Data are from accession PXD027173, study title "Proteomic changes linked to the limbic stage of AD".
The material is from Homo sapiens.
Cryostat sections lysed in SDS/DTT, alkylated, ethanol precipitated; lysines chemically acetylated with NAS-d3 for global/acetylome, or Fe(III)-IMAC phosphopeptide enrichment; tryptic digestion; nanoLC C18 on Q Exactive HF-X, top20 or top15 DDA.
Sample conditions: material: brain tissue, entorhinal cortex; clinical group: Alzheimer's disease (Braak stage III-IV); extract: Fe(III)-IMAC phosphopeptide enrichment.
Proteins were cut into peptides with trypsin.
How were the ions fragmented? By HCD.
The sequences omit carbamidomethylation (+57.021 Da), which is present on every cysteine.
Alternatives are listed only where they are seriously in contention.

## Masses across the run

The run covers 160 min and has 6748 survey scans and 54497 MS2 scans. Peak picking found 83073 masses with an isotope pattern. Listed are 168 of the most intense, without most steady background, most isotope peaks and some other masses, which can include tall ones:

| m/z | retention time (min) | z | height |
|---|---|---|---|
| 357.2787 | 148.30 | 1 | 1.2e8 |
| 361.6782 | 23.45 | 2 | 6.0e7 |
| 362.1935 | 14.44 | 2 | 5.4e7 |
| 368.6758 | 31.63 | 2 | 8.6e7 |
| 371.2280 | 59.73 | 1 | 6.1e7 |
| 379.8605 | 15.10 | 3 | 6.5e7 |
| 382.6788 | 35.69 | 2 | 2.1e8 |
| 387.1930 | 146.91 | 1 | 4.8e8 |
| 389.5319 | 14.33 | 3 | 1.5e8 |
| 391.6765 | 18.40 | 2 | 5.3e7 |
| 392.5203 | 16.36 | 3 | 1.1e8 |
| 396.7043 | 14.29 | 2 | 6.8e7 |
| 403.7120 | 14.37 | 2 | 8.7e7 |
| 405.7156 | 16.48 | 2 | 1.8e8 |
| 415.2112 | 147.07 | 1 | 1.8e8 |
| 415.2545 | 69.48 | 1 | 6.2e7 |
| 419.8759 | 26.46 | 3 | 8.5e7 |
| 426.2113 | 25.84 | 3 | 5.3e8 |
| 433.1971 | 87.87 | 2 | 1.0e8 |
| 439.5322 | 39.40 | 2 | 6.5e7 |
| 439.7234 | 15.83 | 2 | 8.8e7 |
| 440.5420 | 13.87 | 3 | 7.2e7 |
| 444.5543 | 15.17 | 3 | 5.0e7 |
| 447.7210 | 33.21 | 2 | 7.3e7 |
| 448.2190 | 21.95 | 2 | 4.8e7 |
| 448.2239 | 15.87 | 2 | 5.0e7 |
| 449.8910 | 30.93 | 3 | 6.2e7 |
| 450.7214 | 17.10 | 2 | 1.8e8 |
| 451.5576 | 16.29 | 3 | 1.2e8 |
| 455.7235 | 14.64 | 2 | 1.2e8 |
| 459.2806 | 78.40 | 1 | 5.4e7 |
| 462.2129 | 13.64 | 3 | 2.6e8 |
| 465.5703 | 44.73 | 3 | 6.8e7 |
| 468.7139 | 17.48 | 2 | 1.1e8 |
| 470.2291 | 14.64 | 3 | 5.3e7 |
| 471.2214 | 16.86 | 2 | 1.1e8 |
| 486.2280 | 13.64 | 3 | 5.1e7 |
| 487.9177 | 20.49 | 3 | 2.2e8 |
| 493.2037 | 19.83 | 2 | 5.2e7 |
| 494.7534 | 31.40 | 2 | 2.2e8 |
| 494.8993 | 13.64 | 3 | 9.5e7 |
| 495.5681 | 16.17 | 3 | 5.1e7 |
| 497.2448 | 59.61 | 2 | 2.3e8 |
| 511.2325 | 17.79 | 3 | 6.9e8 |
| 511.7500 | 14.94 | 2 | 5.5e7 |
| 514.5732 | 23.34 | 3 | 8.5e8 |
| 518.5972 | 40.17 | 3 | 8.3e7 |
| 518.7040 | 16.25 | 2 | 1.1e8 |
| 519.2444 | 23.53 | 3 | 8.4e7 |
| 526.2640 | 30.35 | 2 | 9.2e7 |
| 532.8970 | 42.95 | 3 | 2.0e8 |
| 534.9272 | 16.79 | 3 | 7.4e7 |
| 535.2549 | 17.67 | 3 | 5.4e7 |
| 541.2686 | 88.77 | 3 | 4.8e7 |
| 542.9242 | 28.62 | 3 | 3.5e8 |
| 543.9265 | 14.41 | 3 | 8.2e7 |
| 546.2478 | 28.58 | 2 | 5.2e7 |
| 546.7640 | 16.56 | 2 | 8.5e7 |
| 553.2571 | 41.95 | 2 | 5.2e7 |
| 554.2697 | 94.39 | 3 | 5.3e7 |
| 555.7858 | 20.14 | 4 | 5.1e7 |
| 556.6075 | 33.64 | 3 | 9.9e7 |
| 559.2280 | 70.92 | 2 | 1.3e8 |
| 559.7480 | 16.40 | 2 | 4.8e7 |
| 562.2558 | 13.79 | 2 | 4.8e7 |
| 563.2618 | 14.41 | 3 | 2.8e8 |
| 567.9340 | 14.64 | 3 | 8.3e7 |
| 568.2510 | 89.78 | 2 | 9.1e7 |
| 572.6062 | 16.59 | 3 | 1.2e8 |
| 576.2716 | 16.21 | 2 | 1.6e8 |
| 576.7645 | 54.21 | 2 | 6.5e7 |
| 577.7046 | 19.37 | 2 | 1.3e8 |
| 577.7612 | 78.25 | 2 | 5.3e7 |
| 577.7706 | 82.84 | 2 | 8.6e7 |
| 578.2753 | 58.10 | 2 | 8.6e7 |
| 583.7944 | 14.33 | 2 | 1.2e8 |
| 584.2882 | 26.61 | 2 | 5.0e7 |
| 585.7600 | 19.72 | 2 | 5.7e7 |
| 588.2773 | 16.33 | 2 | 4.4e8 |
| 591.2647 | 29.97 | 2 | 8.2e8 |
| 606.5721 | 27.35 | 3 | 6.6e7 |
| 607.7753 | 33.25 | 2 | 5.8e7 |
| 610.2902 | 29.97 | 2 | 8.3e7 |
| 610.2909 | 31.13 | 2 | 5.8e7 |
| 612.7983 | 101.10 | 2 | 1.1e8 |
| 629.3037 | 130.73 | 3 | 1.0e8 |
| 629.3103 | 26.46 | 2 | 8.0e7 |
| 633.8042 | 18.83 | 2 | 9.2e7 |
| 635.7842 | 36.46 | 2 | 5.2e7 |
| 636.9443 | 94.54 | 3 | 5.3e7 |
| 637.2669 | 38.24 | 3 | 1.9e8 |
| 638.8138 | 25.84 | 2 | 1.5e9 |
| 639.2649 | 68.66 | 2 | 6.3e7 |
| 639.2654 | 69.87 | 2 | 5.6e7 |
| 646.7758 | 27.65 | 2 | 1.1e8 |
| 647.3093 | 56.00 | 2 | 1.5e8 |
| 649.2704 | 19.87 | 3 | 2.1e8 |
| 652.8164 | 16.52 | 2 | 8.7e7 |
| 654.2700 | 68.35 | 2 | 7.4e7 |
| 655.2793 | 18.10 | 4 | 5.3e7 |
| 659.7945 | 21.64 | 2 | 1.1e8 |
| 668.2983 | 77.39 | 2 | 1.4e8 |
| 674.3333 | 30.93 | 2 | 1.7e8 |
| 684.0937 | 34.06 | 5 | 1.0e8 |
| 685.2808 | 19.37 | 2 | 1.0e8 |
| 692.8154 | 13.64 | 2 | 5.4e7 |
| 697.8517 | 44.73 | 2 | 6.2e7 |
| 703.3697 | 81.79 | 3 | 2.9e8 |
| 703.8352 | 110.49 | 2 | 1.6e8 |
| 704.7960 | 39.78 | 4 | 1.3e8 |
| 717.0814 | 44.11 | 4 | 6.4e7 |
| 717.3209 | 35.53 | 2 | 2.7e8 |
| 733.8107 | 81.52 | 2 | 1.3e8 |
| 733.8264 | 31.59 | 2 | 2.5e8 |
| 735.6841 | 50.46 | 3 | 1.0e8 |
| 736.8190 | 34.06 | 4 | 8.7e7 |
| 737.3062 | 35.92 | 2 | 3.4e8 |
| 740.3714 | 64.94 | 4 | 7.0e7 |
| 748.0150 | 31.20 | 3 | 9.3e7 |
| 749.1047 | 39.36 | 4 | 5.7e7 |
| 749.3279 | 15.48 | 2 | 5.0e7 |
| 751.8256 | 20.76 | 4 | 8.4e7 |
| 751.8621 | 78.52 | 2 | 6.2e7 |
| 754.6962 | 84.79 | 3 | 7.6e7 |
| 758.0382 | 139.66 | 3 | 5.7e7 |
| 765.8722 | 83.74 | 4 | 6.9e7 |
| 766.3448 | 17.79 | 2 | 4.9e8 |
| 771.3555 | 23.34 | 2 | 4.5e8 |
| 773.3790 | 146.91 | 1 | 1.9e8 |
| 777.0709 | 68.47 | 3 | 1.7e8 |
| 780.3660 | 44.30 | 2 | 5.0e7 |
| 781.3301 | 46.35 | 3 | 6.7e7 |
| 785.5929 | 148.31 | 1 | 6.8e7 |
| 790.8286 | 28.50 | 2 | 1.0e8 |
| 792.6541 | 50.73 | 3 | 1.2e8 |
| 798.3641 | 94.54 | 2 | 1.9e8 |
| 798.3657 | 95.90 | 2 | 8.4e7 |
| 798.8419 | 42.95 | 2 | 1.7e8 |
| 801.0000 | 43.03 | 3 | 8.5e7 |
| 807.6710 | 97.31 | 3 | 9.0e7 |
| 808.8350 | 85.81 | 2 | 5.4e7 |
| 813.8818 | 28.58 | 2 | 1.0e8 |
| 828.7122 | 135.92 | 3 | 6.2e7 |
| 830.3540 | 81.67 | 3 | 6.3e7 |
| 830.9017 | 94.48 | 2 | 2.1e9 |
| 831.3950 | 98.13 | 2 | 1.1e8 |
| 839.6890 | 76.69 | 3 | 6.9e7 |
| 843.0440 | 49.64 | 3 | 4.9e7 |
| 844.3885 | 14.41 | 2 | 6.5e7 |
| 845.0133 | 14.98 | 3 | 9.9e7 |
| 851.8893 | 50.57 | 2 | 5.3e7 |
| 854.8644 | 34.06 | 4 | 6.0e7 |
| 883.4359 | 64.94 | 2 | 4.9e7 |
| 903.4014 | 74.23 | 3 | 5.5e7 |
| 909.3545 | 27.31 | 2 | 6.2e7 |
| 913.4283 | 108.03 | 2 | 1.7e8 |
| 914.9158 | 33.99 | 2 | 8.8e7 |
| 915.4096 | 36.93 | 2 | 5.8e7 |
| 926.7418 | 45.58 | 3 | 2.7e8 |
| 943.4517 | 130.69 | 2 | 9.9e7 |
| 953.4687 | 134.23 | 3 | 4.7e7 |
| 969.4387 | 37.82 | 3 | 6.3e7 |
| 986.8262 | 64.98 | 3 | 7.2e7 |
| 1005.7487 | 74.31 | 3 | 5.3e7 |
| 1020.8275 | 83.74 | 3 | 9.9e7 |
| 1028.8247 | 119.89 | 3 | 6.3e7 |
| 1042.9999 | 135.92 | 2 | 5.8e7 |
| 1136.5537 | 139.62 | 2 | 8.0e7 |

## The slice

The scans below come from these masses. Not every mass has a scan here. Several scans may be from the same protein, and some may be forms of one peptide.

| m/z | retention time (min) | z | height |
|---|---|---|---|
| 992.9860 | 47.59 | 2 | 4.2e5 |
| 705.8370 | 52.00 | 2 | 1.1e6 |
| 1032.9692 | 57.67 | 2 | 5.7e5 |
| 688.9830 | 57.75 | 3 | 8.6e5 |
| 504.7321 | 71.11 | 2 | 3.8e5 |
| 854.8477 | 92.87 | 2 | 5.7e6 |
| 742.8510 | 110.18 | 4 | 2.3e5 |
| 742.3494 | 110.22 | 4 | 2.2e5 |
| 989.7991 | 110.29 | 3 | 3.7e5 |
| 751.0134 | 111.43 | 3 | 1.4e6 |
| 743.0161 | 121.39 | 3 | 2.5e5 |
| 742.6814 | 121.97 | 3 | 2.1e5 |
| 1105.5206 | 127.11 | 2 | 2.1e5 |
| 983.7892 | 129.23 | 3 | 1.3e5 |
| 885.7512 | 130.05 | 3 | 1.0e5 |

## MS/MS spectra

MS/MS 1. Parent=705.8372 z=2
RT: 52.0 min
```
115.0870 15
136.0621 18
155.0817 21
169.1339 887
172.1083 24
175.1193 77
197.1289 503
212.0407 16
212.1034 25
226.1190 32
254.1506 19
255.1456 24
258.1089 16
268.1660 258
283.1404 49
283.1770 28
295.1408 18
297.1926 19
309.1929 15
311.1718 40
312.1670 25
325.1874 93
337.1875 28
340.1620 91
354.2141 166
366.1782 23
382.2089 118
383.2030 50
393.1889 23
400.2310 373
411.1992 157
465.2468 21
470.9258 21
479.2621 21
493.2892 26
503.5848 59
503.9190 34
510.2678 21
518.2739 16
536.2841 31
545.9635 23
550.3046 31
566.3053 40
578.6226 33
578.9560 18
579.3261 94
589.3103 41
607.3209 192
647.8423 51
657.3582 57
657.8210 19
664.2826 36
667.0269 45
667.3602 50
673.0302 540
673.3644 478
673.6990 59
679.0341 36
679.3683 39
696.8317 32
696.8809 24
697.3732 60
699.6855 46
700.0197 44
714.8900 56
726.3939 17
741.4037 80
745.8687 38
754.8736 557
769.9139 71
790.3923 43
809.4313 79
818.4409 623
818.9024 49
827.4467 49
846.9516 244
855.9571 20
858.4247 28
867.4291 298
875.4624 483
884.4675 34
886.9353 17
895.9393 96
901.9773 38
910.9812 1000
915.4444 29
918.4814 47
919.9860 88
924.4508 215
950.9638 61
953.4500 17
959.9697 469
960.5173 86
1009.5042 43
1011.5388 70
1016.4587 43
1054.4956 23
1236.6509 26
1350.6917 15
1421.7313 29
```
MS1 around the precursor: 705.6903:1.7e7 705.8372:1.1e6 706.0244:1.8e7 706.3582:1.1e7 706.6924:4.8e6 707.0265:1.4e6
Candidate peptides: {"QEVT[+79.9663]GSSAVSPIR": "60%", "QEVTGS[+79.9663]SAVSPIR": "15%", "QEVTGSSAVS[+79.9663]PIR": "5%", "QEVTGSS[+79.9663]AVSPIR": "5%"}
The fragments leave the site open.
Source protein: Connector enhancer of kinase suppressor of ras 2 (CNKSR2, Q8WXI2)
Interpreted peaks for the first candidate: y1 (175.1193), b2 (258.1089), prec-H2O^2 (696.8317), y10 (1054.4956)

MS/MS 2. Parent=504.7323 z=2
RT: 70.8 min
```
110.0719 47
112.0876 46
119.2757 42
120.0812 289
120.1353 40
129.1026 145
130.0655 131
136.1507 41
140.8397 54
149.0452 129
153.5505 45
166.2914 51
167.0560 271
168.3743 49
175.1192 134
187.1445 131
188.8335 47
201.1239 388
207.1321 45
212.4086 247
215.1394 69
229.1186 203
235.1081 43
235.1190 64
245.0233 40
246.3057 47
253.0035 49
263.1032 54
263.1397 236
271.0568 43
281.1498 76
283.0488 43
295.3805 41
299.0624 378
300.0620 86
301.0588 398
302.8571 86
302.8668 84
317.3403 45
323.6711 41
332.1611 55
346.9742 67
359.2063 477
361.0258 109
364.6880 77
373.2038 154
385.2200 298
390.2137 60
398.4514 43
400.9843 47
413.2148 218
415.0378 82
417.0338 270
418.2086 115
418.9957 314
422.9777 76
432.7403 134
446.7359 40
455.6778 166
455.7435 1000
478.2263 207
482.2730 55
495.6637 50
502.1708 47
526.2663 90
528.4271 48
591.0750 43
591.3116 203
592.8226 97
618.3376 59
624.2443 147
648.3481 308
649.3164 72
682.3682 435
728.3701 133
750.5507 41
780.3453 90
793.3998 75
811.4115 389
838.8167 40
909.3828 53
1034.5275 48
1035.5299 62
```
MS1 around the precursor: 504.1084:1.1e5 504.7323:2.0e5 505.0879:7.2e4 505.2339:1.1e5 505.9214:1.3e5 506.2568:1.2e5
Candidate peptides: {"VERPPS[+79.9663]PF": "99%"}
Source protein: E3 ubiquitin-protein ligase CBL (CBL, P22681)
Interpreted peaks: imm. R-NH3 (112.0876), imm. F (120.0812), a2 (201.1239), b2 (229.1186), y2 (263.1397), y3-H3PO4 (332.1611), b7-H3PO4^2 (373.2038), b3 (385.2200), prec-H3PO4^2 (455.7435), b4 (482.2730), y5-H3PO4 (526.2663), y5 (624.2443), b6-H3PO4 (648.3481), y6-H3PO4 (682.3682), y6 (780.3453), y7-H3PO4 (811.4115), y7 (909.3828)

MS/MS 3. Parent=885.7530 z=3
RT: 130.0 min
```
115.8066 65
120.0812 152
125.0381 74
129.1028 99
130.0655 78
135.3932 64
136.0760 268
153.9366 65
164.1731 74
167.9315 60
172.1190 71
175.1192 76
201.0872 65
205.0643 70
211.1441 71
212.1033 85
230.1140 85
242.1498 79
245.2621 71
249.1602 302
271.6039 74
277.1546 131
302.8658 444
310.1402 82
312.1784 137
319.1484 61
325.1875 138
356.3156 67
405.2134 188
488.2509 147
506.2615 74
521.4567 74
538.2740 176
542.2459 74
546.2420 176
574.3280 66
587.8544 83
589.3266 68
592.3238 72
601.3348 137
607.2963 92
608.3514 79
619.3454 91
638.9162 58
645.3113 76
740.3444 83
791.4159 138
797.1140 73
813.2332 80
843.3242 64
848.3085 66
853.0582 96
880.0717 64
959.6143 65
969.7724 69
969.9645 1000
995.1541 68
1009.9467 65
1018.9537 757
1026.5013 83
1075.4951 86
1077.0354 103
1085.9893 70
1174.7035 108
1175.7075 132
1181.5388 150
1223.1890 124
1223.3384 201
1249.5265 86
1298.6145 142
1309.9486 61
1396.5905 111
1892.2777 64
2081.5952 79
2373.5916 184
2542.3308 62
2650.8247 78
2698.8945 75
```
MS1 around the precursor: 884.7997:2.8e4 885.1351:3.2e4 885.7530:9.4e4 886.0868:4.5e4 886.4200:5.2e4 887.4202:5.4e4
Candidate peptides: {"YLQTLPLEDSVFSDSAAIS[+79.9663]PEHR": "99%"}
Source protein: Connector enhancer of kinase suppressor of ras 2 (CNKSR2, Q8WXI2)
Interpreted peaks: imm. F (120.0812), imm. Y (136.0760), y1 (175.1192), internal LP (211.1441), internal QT-H2O (212.1033), internal QT (230.1140), internal LQ (242.1498), a2 (249.1602), b2 (277.1546), y2 (312.1784), b3 (405.2134), b4-H2O (488.2509), b4 (506.2615), y4 (538.2740), internal PLEDS (542.2459), b5-H2O (601.3348), y5-H3PO4 (607.2963), b5 (619.3454), y7-H3PO4 (791.4159), prec-NH3^3 (880.0717), y18-H3PO4^2 (969.9645), y18-H2O^2 (1009.9467), y18^2 (1018.9537), y19-H3PO4^2 (1026.5013), y19^2 (1075.4951), y20-H3PO4^2 (1077.0354), y21-NH3^2 (1181.5388), y11 (1249.5265), y12-H3PO4 (1298.6145), y12 (1396.5905)

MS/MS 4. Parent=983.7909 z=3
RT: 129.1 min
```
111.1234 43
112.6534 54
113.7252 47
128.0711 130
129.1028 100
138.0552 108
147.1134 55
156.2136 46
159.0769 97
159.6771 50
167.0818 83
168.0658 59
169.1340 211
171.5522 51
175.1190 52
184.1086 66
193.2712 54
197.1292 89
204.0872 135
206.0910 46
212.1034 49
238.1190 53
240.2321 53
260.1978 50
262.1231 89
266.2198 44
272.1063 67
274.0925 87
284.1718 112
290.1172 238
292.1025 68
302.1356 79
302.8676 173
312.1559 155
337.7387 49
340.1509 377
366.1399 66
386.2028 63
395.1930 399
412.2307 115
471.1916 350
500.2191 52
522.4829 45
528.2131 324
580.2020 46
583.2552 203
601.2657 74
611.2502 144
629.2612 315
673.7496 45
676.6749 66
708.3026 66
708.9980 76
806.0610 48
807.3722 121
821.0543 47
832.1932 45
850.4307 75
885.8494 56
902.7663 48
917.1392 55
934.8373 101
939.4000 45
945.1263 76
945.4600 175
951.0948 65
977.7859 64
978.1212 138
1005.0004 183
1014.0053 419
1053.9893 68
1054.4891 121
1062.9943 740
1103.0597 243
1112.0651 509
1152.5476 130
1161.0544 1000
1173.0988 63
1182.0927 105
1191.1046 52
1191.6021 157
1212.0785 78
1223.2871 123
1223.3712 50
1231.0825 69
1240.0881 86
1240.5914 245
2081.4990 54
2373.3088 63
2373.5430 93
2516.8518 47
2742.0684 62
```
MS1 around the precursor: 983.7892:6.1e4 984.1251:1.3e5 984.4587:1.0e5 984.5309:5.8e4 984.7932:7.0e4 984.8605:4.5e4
Candidate peptides: {"[-17.0265]-QDIMGTPVPETTLYHTFQQS[+79.9663]SLQHK": "35%", "[-17.0265]-QDIMGTPVPETTLYHTFQQSS[+79.9663]LQHK": "30%", "[-17.0265]-QDIMGTPVPETTLYHT[+79.9663]FQQSSLQHK": "15%", "[-17.0265]-QDIMGTPVPETT[+79.9663]LYHTFQQSSLQHK": "5%"}
The fragments leave the site open.
Source protein: Connector enhancer of kinase suppressor of ras 2 (CNKSR2, Q8WXI2)
Interpreted peaks for the first candidate: y1-H2O (129.1028), y1 (147.1134), internal GT (159.0769), internal PV-CO (169.1340), internal PV (197.1292), internal MGT-H2O (272.1063), y2 (284.1718), internal MGT (290.1172), a3 (312.1559), b3 (340.1509), y3 (412.2307), b4 (471.1916), a5 (500.2191), b5 (528.2131), y9-NH3^2 (583.2552), a6 (601.2657), b6-H2O (611.2502), b6 (629.2612), b7-H2O (708.3026), b8-H2O (807.3722), y14-H3PO4^2 (850.4307), prec-H2O^3 (977.7859), prec-NH3^3 (978.1212), y17-H3PO4^2 (1014.0053), y17-H2O^2 (1053.9893), y17-NH3^2 (1054.4891), y17^2 (1062.9943), y19-H3PO4^2 (1112.0651), y19-NH3^2 (1152.5476), y19^2 (1161.0544), y21-H3PO4^2 (1191.1046), y21-H2O^2 (1231.0825), y21^2 (1240.0881), y21^2 M+1 (1240.5914)

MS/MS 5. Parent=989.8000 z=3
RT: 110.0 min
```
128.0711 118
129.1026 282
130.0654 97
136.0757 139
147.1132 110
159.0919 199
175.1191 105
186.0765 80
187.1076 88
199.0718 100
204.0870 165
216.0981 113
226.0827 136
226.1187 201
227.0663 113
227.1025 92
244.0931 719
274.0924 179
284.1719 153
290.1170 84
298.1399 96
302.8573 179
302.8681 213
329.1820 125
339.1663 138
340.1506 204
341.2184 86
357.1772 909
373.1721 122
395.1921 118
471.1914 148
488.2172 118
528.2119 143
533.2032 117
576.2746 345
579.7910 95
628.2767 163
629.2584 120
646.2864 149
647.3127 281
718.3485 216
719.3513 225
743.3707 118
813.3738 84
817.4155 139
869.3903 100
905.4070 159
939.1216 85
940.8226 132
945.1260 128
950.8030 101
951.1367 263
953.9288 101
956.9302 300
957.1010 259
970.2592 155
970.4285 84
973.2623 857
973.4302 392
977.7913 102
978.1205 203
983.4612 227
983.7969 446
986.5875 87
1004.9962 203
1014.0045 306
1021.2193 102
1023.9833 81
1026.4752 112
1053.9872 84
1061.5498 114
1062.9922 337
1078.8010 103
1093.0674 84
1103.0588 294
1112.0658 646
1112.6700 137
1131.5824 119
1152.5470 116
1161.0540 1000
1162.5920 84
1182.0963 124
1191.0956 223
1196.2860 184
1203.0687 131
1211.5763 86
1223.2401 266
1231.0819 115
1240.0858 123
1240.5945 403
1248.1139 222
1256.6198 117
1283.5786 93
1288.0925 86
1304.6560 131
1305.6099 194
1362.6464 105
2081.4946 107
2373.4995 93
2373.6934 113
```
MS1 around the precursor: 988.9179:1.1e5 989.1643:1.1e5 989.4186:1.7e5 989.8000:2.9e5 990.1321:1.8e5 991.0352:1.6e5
Candidate peptides: {"QDIMGTPVPETTLYHTFQQSS[+79.9663]LQHK isolated at M+1": "45%", "QDIMGTPVPETTLYHTFQQS[+79.9663]SLQHK isolated at M+1": "35%", "QDIMGTPVPETTLYHT[+79.9663]FQQSSLQHK isolated at M+1": "10%"}
The fragments leave the site open.
Source protein: Connector enhancer of kinase suppressor of ras 2 (CNKSR2, Q8WXI2)
Interpreted peaks for the first candidate: y1-H2O (129.1026), imm. Y (136.0757), y1 (147.1132), a2 (216.0981), b2-H2O (226.0827), b2-NH3 (227.0663), internal PE (227.1025), b2 (244.0931), y2 (284.1719), internal MGT (290.1170), a3 (329.1820), b3-H2O (339.1663), b3-NH3 (340.1506), b3 (357.1772), b4-NH3 (471.1914), b4 (488.2172), b5-NH3 (528.2119), b6-H2O (628.2767), b6-NH3 (629.2584), b6 (646.2864), y12-H3PO4^2 (743.3707), prec-H2O^3 (983.4612), prec-NH3^3 (983.7969), y17-H3PO4^2 (1014.0045), y17-H2O^2 (1053.9872), y17^2 (1062.9922), y19-H3PO4^2 (1112.0658), y19^2 (1161.0540), y20-H3PO4^2 (1162.5920), y21-H3PO4^2 (1191.0956), y20-NH3^2 (1203.0687), y20^2 (1211.5763), y21-H2O^2 (1231.0819), y21^2 (1240.0858), y21^2 M+1 (1240.5945), y22-H3PO4^2 (1256.6198), y10 (1283.5786), y22^2 (1305.6099)

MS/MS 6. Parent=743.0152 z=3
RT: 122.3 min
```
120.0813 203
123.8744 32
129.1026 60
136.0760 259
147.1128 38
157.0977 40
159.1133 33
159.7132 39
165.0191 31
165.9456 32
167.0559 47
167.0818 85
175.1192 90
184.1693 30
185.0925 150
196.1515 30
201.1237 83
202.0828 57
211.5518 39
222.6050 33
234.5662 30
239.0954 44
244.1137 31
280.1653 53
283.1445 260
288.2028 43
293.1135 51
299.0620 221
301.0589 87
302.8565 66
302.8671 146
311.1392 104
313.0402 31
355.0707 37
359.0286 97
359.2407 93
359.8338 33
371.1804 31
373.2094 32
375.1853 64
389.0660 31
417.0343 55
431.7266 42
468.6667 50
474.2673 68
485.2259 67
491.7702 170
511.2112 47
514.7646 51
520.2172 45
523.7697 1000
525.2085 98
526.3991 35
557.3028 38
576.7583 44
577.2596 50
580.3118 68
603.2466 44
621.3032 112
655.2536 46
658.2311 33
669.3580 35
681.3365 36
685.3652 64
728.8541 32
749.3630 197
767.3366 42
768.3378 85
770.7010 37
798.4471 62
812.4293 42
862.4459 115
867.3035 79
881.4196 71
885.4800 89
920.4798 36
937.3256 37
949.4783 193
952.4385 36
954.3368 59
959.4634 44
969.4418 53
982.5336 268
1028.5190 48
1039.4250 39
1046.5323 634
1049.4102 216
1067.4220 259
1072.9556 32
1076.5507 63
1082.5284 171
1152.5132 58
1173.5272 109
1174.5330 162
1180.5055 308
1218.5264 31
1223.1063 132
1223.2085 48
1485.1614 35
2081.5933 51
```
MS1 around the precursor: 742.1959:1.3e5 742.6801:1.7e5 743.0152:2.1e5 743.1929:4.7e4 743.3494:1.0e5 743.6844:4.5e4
Candidate peptides: {"SNSPT[+79.9663]HYSLLPSLQM[+15.9949]DALR isolated at M+1": "50%", "SNS[+79.9663]PTHYSLLPSLQM[+15.9949]DALR isolated at M+1": "50%"}
The fragments leave the site open.
Source protein: Connector enhancer of kinase suppressor of ras 2 (CNKSR2, Q8WXI2)
Interpreted peaks for the first candidate: imm. Y (136.0760), internal SP-CO (157.0977), internal SP-H2O (167.0818), y1 (175.1192), internal SP (185.0925), internal SL (201.1237), b2 (202.0828), y2 (288.2028), y3 (359.2407), y6^2 (375.1853), y7^2 (431.7266), b8-H2O^2 (468.6667), y4 (474.2673), b9-H3PO4^2 (485.2259), y9-CH4SO^2 (491.7702), y9-H2O^2 (514.7646), y9^2 (523.7697), b9-H2O^2 (525.2085), y5-CH4SO (557.3028), y10^2 (580.3118), y5 (621.3032), y6-CH4SO (685.3652), y6 (749.3630), y7-CH4SO (798.4471), y7 (862.4459), b7 (867.3035), y8-CH4SO (885.4800), y16-H3PO4^2 (920.4798), y8 (949.4783), b8 (954.3368), b9-H3PO4 (969.4418), y9-CH4SO (982.5336), y9-H2O (1028.5190), a9 (1039.4250), y9 (1046.5323), b9-H2O (1049.4102), b9 (1067.4220), b10-H3PO4 (1082.5284), a10 (1152.5132), b10 (1180.5055)

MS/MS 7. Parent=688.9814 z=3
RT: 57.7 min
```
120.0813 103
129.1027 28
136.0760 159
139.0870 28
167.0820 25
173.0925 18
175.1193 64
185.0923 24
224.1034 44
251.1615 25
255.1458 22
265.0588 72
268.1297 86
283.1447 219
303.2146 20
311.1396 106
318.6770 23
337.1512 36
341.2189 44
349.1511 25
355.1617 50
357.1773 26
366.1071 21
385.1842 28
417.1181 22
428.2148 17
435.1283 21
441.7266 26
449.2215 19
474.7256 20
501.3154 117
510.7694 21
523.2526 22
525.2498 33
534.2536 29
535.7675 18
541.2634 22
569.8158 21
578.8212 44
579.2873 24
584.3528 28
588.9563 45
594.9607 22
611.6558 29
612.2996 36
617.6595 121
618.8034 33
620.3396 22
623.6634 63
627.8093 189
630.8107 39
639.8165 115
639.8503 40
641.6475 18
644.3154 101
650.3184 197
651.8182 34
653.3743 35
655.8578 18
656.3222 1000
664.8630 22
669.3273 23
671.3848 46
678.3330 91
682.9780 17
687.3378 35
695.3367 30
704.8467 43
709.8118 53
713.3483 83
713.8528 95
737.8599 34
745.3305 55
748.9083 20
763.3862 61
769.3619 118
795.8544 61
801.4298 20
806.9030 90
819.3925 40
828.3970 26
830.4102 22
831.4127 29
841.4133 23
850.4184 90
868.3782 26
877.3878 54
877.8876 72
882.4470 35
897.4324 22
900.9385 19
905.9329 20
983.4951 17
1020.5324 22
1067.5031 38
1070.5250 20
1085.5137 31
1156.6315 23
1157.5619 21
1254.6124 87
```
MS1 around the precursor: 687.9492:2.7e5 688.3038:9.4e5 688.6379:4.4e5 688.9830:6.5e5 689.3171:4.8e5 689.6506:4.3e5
Candidate peptides: {"S[+79.9663]PTSSVATPSSTIST[+79.9663]PTKR": "85%", "S[+79.9663]PTSSVATPSSTIS[+79.9663]TPTKR": "15%"}
The fragments leave the site open.
Source protein: Connector enhancer of kinase suppressor of ras 2 (CNKSR2, Q8WXI2)
Interpreted peaks for the first candidate: b2-H3PO4 (167.0820), internal AT (173.0925), y1 (175.1193), internal PS (185.0923), y4^2 (251.1615), b2 (265.0588), b3-H3PO4 (268.1297), y2 (303.2146), b4-H3PO4 (355.1617), internal ATPS (357.1773), b3 (366.1071), y6^2 (385.1842), b4-H2O (435.1283), y7^2 (441.7266), y4 (501.3154), y9^2 (535.7675), b6-H3PO4 (541.2634), y11-H3PO4^2 (578.8212), y10^2 (579.2873), y5-H3PO4 (584.3528), b7-H3PO4 (612.2996), y11-H2O^2 (618.8034), y11^2 (627.8093), prec-H3PO4^3 (656.3222), y13-H3PO4^2 (664.8630), y12-H2O^2 (669.3273), y6-H3PO4 (671.3848), y12^2 (678.3330), prec-H2O^3 (682.9780), y13-H2O^2 (704.8467), b8-H3PO4 (713.3483), y13^2 (713.8528), y14^2 (763.3862), y6 (769.3619), y16-H3PO4^2 (801.4298), y15^2 (806.9030), y16-H2O^2 (841.4133), y16^2 (850.4184), y7 (882.4470), b10-H3PO4 (897.4324), y17^2 (900.9385), y8 (983.4951), y9 (1070.5250), b12-H3PO4 (1085.5137), y11-H3PO4 (1156.6315), y10 (1157.5619), y11 (1254.6124)

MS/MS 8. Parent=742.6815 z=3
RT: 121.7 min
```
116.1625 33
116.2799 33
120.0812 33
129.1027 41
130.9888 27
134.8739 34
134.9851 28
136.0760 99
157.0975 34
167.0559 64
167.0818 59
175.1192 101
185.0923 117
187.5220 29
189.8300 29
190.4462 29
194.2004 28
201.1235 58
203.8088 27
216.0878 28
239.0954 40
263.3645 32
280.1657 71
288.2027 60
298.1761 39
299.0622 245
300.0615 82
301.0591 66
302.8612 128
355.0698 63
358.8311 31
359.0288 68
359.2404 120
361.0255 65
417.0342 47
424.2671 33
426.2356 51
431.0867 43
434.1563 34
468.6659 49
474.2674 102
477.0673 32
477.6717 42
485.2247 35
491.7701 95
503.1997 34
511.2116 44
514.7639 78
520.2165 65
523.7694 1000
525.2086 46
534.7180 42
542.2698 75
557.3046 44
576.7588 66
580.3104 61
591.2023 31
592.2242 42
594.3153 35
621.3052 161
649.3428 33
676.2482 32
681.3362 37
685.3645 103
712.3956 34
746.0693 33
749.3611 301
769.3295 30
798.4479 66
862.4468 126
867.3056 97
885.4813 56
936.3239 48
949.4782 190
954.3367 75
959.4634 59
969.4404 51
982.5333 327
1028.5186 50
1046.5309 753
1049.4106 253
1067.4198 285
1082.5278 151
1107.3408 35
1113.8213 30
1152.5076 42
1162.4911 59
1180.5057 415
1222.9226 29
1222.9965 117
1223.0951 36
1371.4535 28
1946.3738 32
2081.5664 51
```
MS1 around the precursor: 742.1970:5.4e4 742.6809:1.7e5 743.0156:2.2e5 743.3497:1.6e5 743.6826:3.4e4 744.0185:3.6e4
Candidate peptides: {"SNS[+79.9663]PTHYSLLPSLQM[+15.9949]DALR": "70%", "S[+79.9663]NSPTHYSLLPSLQM[+15.9949]DALR": "20%", "SNSPT[+79.9663]HYSLLPSLQM[+15.9949]DALR": "10%"}
The fragments leave the site open.
Source protein: Connector enhancer of kinase suppressor of ras 2 (CNKSR2, Q8WXI2)
Interpreted peaks for the first candidate: imm. Y (136.0760), internal PS-CO (157.0975), internal PS-H2O (167.0818), y1 (175.1192), internal PS (185.0923), internal SL (201.1235), internal LPS-H2O (280.1657), y2 (288.2027), internal LPS (298.1761), y3 (359.2404), internal PSLQ (426.2356), b7^2 (434.1563), b8-H2O^2 (468.6659), y4 (474.2674), b8^2 (477.6717), b9-H3PO4^2 (485.2247), y9-CH4SO^2 (491.7701), y9-H2O^2 (514.7639), y9^2 (523.7694), b9-H2O^2 (525.2086), y5-CH4SO (557.3046), y10^2 (580.3104), y5 (621.3052), y6-CH4SO (685.3645), y6 (749.3611), b7-H3PO4 (769.3295), y7-CH4SO (798.4479), y7 (862.4468), b7 (867.3056), y8-CH4SO (885.4813), b8-H2O (936.3239), y8 (949.4782), b8 (954.3367), b9-H3PO4 (969.4404), y9-CH4SO (982.5333), y9-H2O (1028.5186), y9 (1046.5309), b9-H2O (1049.4106), b9 (1067.4198), b10-H3PO4 (1082.5278), a10 (1152.5076), b10-H2O (1162.4911), b10 (1180.5057)

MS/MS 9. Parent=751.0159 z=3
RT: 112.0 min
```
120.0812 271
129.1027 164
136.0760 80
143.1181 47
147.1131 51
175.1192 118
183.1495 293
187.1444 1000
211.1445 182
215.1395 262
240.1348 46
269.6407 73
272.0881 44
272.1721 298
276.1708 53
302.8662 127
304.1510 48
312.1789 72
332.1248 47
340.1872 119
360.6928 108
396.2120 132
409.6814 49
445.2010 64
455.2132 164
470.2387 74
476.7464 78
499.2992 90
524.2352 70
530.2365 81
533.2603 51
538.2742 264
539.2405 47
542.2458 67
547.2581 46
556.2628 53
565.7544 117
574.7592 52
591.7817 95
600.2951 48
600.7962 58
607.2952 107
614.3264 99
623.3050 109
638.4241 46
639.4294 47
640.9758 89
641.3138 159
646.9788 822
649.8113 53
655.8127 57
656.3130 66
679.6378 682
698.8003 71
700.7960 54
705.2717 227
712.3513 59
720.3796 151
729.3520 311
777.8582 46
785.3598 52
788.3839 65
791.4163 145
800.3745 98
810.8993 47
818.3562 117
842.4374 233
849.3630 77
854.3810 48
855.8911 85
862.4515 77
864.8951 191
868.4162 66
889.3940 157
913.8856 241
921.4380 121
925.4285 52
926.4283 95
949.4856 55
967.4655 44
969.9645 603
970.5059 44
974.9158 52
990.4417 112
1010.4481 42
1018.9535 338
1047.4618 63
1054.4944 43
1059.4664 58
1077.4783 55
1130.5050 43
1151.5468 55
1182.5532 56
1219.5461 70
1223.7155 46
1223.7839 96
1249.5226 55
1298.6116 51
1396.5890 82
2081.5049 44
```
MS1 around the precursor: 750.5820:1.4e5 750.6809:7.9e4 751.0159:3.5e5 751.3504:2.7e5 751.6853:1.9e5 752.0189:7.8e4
Relative to scan 3, this peptide measures about 404.21 Da lighter. Shared peaks include that scan's y1, y2, y4, y11, y12 and y18^2. Moved by the same mass: that scan's b5 to 215.1395 (b2 here).
Candidate peptides: {"TLPLEDSVFSDSAAIS[+79.9663]PEHR": "99%"}
Source protein: Connector enhancer of kinase suppressor of ras 2 (CNKSR2, Q8WXI2)
Interpreted peaks: imm. F (120.0812), y1 (175.1192), internal LP-CO (183.1495), a2 (187.1444), internal LP (211.1445), b2 (215.1395), y4^2 (269.6407), y5-H3PO4^2 (304.1510), y2 (312.1789), internal PLE (340.1872), y6-H3PO4^2 (360.6928), y7-H3PO4^2 (396.2120), y6^2 (409.6814), y7^2 (445.2010), internal PLED (455.2132), y9^2 (524.2352), y4 (538.2742), internal PLEDS (542.2458), y5-H3PO4 (607.2952), internal PLEDSV (641.3138), y12-H3PO4^2 (649.8113), y18^3 (679.6378), y12^2 (698.8003), y5 (705.2717), y6-H3PO4 (720.3796), y7-H3PO4 (791.4163), y15-H3PO4^2 (800.3745), y6 (818.3562), y15^2 (849.3630), y8-H3PO4 (862.4515), y16-H3PO4^2 (864.8951), y7 (889.3940), y16^2 (913.8856), y17-H3PO4^2 (921.4380), y9-H3PO4 (949.4856), y18-H3PO4^2 (969.9645), y18-NH3^2 (1010.4481), y18^2 (1018.9535), y9 (1047.4618), y11-H3PO4 (1151.5468), y11 (1249.5226), y12-H3PO4 (1298.6116), y12 (1396.5890)

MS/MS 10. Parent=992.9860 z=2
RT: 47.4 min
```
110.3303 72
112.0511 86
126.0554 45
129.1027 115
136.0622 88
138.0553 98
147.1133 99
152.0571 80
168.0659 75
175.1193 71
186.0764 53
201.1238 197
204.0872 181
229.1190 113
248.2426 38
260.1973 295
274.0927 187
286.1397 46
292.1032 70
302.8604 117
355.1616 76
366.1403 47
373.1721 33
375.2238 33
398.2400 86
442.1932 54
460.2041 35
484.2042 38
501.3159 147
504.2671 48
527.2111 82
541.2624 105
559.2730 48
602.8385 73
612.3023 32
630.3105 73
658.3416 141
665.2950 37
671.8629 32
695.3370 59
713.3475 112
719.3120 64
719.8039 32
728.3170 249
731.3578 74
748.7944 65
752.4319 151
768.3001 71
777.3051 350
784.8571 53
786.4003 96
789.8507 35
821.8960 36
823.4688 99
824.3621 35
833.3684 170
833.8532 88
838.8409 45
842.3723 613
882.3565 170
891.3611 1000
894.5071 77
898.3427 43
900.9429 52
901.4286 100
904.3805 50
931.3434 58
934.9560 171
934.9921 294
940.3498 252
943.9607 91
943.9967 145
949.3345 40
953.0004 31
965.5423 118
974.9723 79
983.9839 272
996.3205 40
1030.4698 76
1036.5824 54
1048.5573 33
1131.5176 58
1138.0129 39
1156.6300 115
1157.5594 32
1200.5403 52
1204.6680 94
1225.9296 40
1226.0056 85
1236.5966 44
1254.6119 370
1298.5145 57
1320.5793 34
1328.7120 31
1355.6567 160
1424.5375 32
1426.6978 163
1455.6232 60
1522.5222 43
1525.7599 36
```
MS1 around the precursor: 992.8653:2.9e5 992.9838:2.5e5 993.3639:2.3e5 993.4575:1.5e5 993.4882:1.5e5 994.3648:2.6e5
Against scan 7, the neutral mass is about 79.96 Da lighter. The peaks in common include scan 7's y1, y4, y10, y11 and y17^2. Moved by the same mass: scan 7's b3 to 286.1397.
Candidate peptides: {"SPTSSVATPSSTIST[+79.9663]PTKR": "50%", "SPTSSVATPSSTIS[+79.9663]TPTKR": "20%", "SPTSSVATPSST[+79.9663]ISTPTKR": "10%", "SPTSSVATPSS[+79.9663]TISTPTKR": "10%"}
The fragments leave the site open.
Source protein: Connector enhancer of kinase suppressor of ras 2 (CNKSR2, Q8WXI2)
Interpreted peaks for the first candidate: y1 (175.1193), b3 (286.1397), b4-H2O (355.1616), b4 (373.1721), b5-H2O (442.1932), b5 (460.2041), y4 (501.3159), b6-H2O (541.2624), b6 (559.2730), b7-H2O (612.3023), b7 (630.3105), b8-H2O (713.3475), b8 (731.3578), y17^2 (900.9429), prec-H3PO4^2 (943.9967), prec-H2O^2 (983.9839), y11-H3PO4 (1156.6300), y10 (1157.5594), y11-H2O (1236.5966), y11 (1254.6119), y13-H3PO4 (1328.7120), y12 (1355.6567), y13 (1426.6978), y14 (1525.7599)

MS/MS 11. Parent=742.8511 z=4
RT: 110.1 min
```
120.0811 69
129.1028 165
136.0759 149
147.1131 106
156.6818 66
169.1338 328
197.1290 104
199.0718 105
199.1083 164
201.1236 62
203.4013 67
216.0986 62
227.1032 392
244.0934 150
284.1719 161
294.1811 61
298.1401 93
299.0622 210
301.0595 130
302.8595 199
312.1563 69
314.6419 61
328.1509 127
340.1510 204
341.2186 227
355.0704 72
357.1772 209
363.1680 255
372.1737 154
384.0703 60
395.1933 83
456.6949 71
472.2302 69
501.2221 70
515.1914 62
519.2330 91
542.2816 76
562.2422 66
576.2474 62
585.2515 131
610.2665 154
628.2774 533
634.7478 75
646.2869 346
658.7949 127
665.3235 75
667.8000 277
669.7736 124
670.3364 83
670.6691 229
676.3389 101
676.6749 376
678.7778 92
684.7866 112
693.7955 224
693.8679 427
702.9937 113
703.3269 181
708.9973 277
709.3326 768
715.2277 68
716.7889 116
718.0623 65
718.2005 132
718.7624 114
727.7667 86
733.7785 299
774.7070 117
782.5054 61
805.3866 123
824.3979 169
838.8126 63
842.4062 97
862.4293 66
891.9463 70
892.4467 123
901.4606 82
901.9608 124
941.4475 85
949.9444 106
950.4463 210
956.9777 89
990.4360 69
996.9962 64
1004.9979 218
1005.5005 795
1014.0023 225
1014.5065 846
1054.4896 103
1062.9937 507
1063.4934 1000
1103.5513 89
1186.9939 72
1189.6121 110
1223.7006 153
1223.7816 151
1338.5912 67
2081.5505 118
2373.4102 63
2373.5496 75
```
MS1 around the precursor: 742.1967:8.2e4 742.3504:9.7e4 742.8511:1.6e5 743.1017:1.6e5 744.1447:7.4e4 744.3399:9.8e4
Candidate peptides: {"QDIMGTPVPETTLY[+79.9663]HTFQQSSLQHK isolated at M+2": "20%", "QDIMGTPVPETTLYHTFQQSS[+79.9663]LQHK isolated at M+2": "15%", "QDIMGTPVPETTLYHTFQQS[+79.9663]SLQHK isolated at M+2": "15%", "QDIMGTPVPET[+79.9663]TLYHTFQQSSLQHK isolated at M+2": "15%"}
The fragments leave the site open.
Source protein: Connector enhancer of kinase suppressor of ras 2 (CNKSR2, Q8WXI2), if the peptide is right
Interpreted peaks for the first candidate: imm. F (120.0811), y1-H2O (129.1028), imm. Y (136.0759), y1 (147.1131), a2 (216.0986), b2 (244.0934), y2 (284.1719), b3-NH3 (340.1510), b3 (357.1772), b6-H2O (628.2774), b6 (646.2869), y17^3 (708.9973), y17^3 M+1 (709.3326), b8-H2O (824.3979), b8 (842.4062), y15^2 (949.9444), y15^2 M+1 (950.4463), y17^2 (1062.9937), y17^2 M+1 (1063.4934)

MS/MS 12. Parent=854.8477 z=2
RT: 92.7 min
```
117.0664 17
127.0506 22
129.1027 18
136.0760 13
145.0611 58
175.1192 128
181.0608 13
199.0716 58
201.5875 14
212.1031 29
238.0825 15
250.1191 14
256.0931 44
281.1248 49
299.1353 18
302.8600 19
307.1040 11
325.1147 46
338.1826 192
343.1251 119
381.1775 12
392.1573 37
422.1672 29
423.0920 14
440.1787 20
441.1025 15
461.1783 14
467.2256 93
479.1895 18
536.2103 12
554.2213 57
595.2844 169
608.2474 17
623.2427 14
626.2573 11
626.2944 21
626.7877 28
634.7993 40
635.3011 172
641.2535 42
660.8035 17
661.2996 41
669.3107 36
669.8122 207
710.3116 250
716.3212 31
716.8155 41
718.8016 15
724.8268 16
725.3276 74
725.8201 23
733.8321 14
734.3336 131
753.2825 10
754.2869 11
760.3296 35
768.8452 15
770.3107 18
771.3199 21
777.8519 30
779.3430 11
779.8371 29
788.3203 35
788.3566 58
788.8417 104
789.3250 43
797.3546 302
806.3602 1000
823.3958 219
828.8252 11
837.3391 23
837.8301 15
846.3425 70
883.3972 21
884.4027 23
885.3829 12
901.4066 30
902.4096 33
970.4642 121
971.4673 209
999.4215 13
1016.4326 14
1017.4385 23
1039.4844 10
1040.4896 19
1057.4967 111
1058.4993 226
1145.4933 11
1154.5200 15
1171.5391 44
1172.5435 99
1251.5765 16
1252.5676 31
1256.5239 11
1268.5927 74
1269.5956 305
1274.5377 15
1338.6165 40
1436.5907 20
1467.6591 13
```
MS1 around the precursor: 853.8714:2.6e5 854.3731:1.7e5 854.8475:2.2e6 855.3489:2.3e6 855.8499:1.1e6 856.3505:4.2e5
Candidate peptides: {"GSES[+79.9663]PNSFLDQEYR": "99%"}
Source protein: Connector enhancer of kinase suppressor of ras 2 (CNKSR2, Q8WXI2)
Interpreted peaks: a2 (117.0664), b2-H2O (127.0506), imm. Y (136.0760), b2 (145.0611), y1 (175.1192), internal PN (212.1031), b3-H2O (256.0931), internal PNS-H2O (281.1248), internal PNS (299.1353), y2 (338.1826), b4-H3PO4 (343.1251), b4-H2O (423.0920), b5-H3PO4 (440.1787), b4 (441.1025), y3 (467.2256), b6-H3PO4 (554.2213), y4 (595.2844), y10^2 (634.7993), b7-H3PO4 (641.2535), y11-H3PO4^2 (669.3107), y5 (710.3116), y12-H3PO4^2 (733.8321), b8-H3PO4 (788.3203), y6 (823.3958), prec-NH3^2 (846.3425), b9-H3PO4 (901.4066), b9-H3PO4 M+1 (902.4096), y7 (970.4642), b10-H3PO4 (1016.4326), y8-H2O (1039.4844), y8 (1057.4967), y9-NH3 (1154.5200), y9 (1171.5391), y10-NH3 (1251.5765), y10 (1268.5927), b13-H3PO4 (1436.5907)

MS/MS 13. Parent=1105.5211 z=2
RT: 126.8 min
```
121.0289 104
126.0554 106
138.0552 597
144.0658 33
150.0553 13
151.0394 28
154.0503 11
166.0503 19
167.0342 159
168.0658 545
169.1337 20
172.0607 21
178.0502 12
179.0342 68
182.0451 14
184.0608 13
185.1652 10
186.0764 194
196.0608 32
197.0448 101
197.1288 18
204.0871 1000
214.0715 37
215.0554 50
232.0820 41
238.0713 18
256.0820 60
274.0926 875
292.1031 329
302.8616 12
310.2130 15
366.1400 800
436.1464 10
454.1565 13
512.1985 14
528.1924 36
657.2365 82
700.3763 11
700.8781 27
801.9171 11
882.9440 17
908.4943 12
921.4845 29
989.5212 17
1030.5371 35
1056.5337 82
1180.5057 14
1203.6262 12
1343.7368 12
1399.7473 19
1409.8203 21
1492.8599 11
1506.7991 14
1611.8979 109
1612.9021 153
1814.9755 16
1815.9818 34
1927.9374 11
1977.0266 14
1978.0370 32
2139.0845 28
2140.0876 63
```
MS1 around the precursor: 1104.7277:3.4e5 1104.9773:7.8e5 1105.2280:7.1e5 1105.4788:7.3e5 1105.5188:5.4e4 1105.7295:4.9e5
Candidate peptides: {"S[+79.9663]NSPTHYSLLPSLQMDALR": "60%"}
Source protein: Connector enhancer of kinase suppressor of ras 2 (CNKSR2, Q8WXI2), if the peptide is right
Interpreted peaks: y16^2 (921.4845), y9 (1030.5371), prec-H3PO4^2 (1056.5337), b10 (1180.5057), y12 (1343.7368), y13 (1506.7991)

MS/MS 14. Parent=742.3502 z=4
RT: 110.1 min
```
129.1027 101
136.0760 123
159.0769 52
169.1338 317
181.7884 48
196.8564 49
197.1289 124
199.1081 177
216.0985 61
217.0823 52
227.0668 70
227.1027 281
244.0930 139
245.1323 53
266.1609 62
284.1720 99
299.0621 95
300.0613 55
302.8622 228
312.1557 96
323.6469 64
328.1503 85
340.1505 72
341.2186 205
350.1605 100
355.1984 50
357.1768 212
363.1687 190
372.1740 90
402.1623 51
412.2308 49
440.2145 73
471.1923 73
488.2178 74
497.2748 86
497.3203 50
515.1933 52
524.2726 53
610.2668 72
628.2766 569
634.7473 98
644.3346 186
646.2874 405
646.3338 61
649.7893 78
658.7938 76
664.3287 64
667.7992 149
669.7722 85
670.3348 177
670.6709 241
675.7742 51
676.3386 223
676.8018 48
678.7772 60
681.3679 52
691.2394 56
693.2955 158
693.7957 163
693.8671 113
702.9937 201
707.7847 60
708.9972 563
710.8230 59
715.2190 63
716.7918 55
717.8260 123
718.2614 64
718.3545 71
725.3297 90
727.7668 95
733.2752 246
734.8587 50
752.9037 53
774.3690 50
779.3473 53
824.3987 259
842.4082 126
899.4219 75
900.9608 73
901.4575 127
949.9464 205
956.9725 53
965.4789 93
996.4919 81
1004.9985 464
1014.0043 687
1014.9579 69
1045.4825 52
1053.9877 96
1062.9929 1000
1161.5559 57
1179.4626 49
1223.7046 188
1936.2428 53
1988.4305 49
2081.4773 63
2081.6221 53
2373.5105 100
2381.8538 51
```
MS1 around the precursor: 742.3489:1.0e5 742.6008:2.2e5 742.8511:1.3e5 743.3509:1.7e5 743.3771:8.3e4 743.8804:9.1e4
Candidate peptides: {"QDIMGTPVPETTLYHTFQQS[+79.9663]SLQHK": "50%", "QDIMGTPVPETTLYHTFQQSS[+79.9663]LQHK": "45%"}
The fragments leave the site open.
Source protein: Connector enhancer of kinase suppressor of ras 2 (CNKSR2, Q8WXI2)
Interpreted peaks for the first candidate: y1-H2O (129.1027), imm. Y (136.0760), internal GT (159.0769), internal PV-CO (169.1338), internal PV (197.1289), internal TP (199.1081), a2 (216.0985), b2-NH3 (227.0668), internal PE (227.1027), b2 (244.0930), internal IM (245.1323), y2-H2O (266.1609), y2 (284.1720), internal PET (328.1503), b3-NH3 (340.1505), internal GTPV (355.1984), b3 (357.1768), y3 (412.2308), b4-NH3 (471.1923), b4 (488.2178), internal PVPET (524.2726), b6-H2O (628.2766), b6 (646.2874), y6-H3PO4 (681.3679), y17^3 (708.9972), y11^2 (710.8230), b7-H2O (725.3297), y19^3 (774.3690), y6 (779.3473), b8-H2O (824.3987), b8 (842.4082), y14^2 (899.4219), y15-H3PO4^2 (900.9608), y15-H3PO4^2 M+1 (901.4575), y15^2 (949.9464), y16-H3PO4^2 (965.4789), y17-H3PO4^2 (1014.0043), y17-H2O^2 (1053.9877), y17^2 (1062.9929)

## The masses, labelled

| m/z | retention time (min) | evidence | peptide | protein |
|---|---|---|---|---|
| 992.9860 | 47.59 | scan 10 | SPTSSVATPSSTIST[+79.9663]PTKR (site uncertain) | CNKSR2 |
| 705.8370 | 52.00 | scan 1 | QEVT[+79.9663]GSSAVSPIR (site uncertain) | CNKSR2 |
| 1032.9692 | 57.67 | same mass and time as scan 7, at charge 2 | S[+79.9663]PTSSVATPSSTIST[+79.9663]PTKR (site uncertain) | CNKSR2 |
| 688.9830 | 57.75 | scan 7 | S[+79.9663]PTSSVATPSSTIST[+79.9663]PTKR (site uncertain) | CNKSR2 |
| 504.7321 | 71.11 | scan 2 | VERPPS[+79.9663]PF | CBL |
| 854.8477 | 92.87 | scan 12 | GSES[+79.9663]PNSFLDQEYR | CNKSR2 |
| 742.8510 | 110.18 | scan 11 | QDIMGTPVPETTLY[+79.9663]HTFQQSSLQHK isolated at M+2 (only a guess) | CNKSR2, if the peptide is right |
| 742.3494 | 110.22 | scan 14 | QDIMGTPVPETTLYHTFQQS[+79.9663]SLQHK (site uncertain) | CNKSR2 |
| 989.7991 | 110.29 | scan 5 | QDIMGTPVPETTLYHTFQQSS[+79.9663]LQHK isolated at M+1 (site uncertain) | CNKSR2 |
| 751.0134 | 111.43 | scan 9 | TLPLEDSVFSDSAAIS[+79.9663]PEHR | CNKSR2 |
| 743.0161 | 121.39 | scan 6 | SNSPT[+79.9663]HYSLLPSLQM[+15.9949]DALR isolated at M+1 (site uncertain) | CNKSR2 |
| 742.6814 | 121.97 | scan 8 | SNS[+79.9663]PTHYSLLPSLQM[+15.9949]DALR (site uncertain) | CNKSR2 |
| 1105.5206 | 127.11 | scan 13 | S[+79.9663]NSPTHYSLLPSLQMDALR (uncertain) | CNKSR2, if the peptide is right |
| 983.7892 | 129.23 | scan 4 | [-17.0265]-QDIMGTPVPETTLYHTFQQS[+79.9663]SLQHK (site uncertain) | CNKSR2 |
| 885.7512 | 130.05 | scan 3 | YLQTLPLEDSVFSDSAAIS[+79.9663]PEHR | CNKSR2 |

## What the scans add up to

- Scans 1, 3, 4, 5, 6, 7, 8, 9, 10, 12 and 14: 7 peptides of Connector enhancer of kinase suppressor of ras 2 (CNKSR2, Q8WXI2). These scans cover residues 325-343, 387-400, 503-546, 747-759 and 783-805 of its 1034 residues. Scans 11 and 13 may belong here too.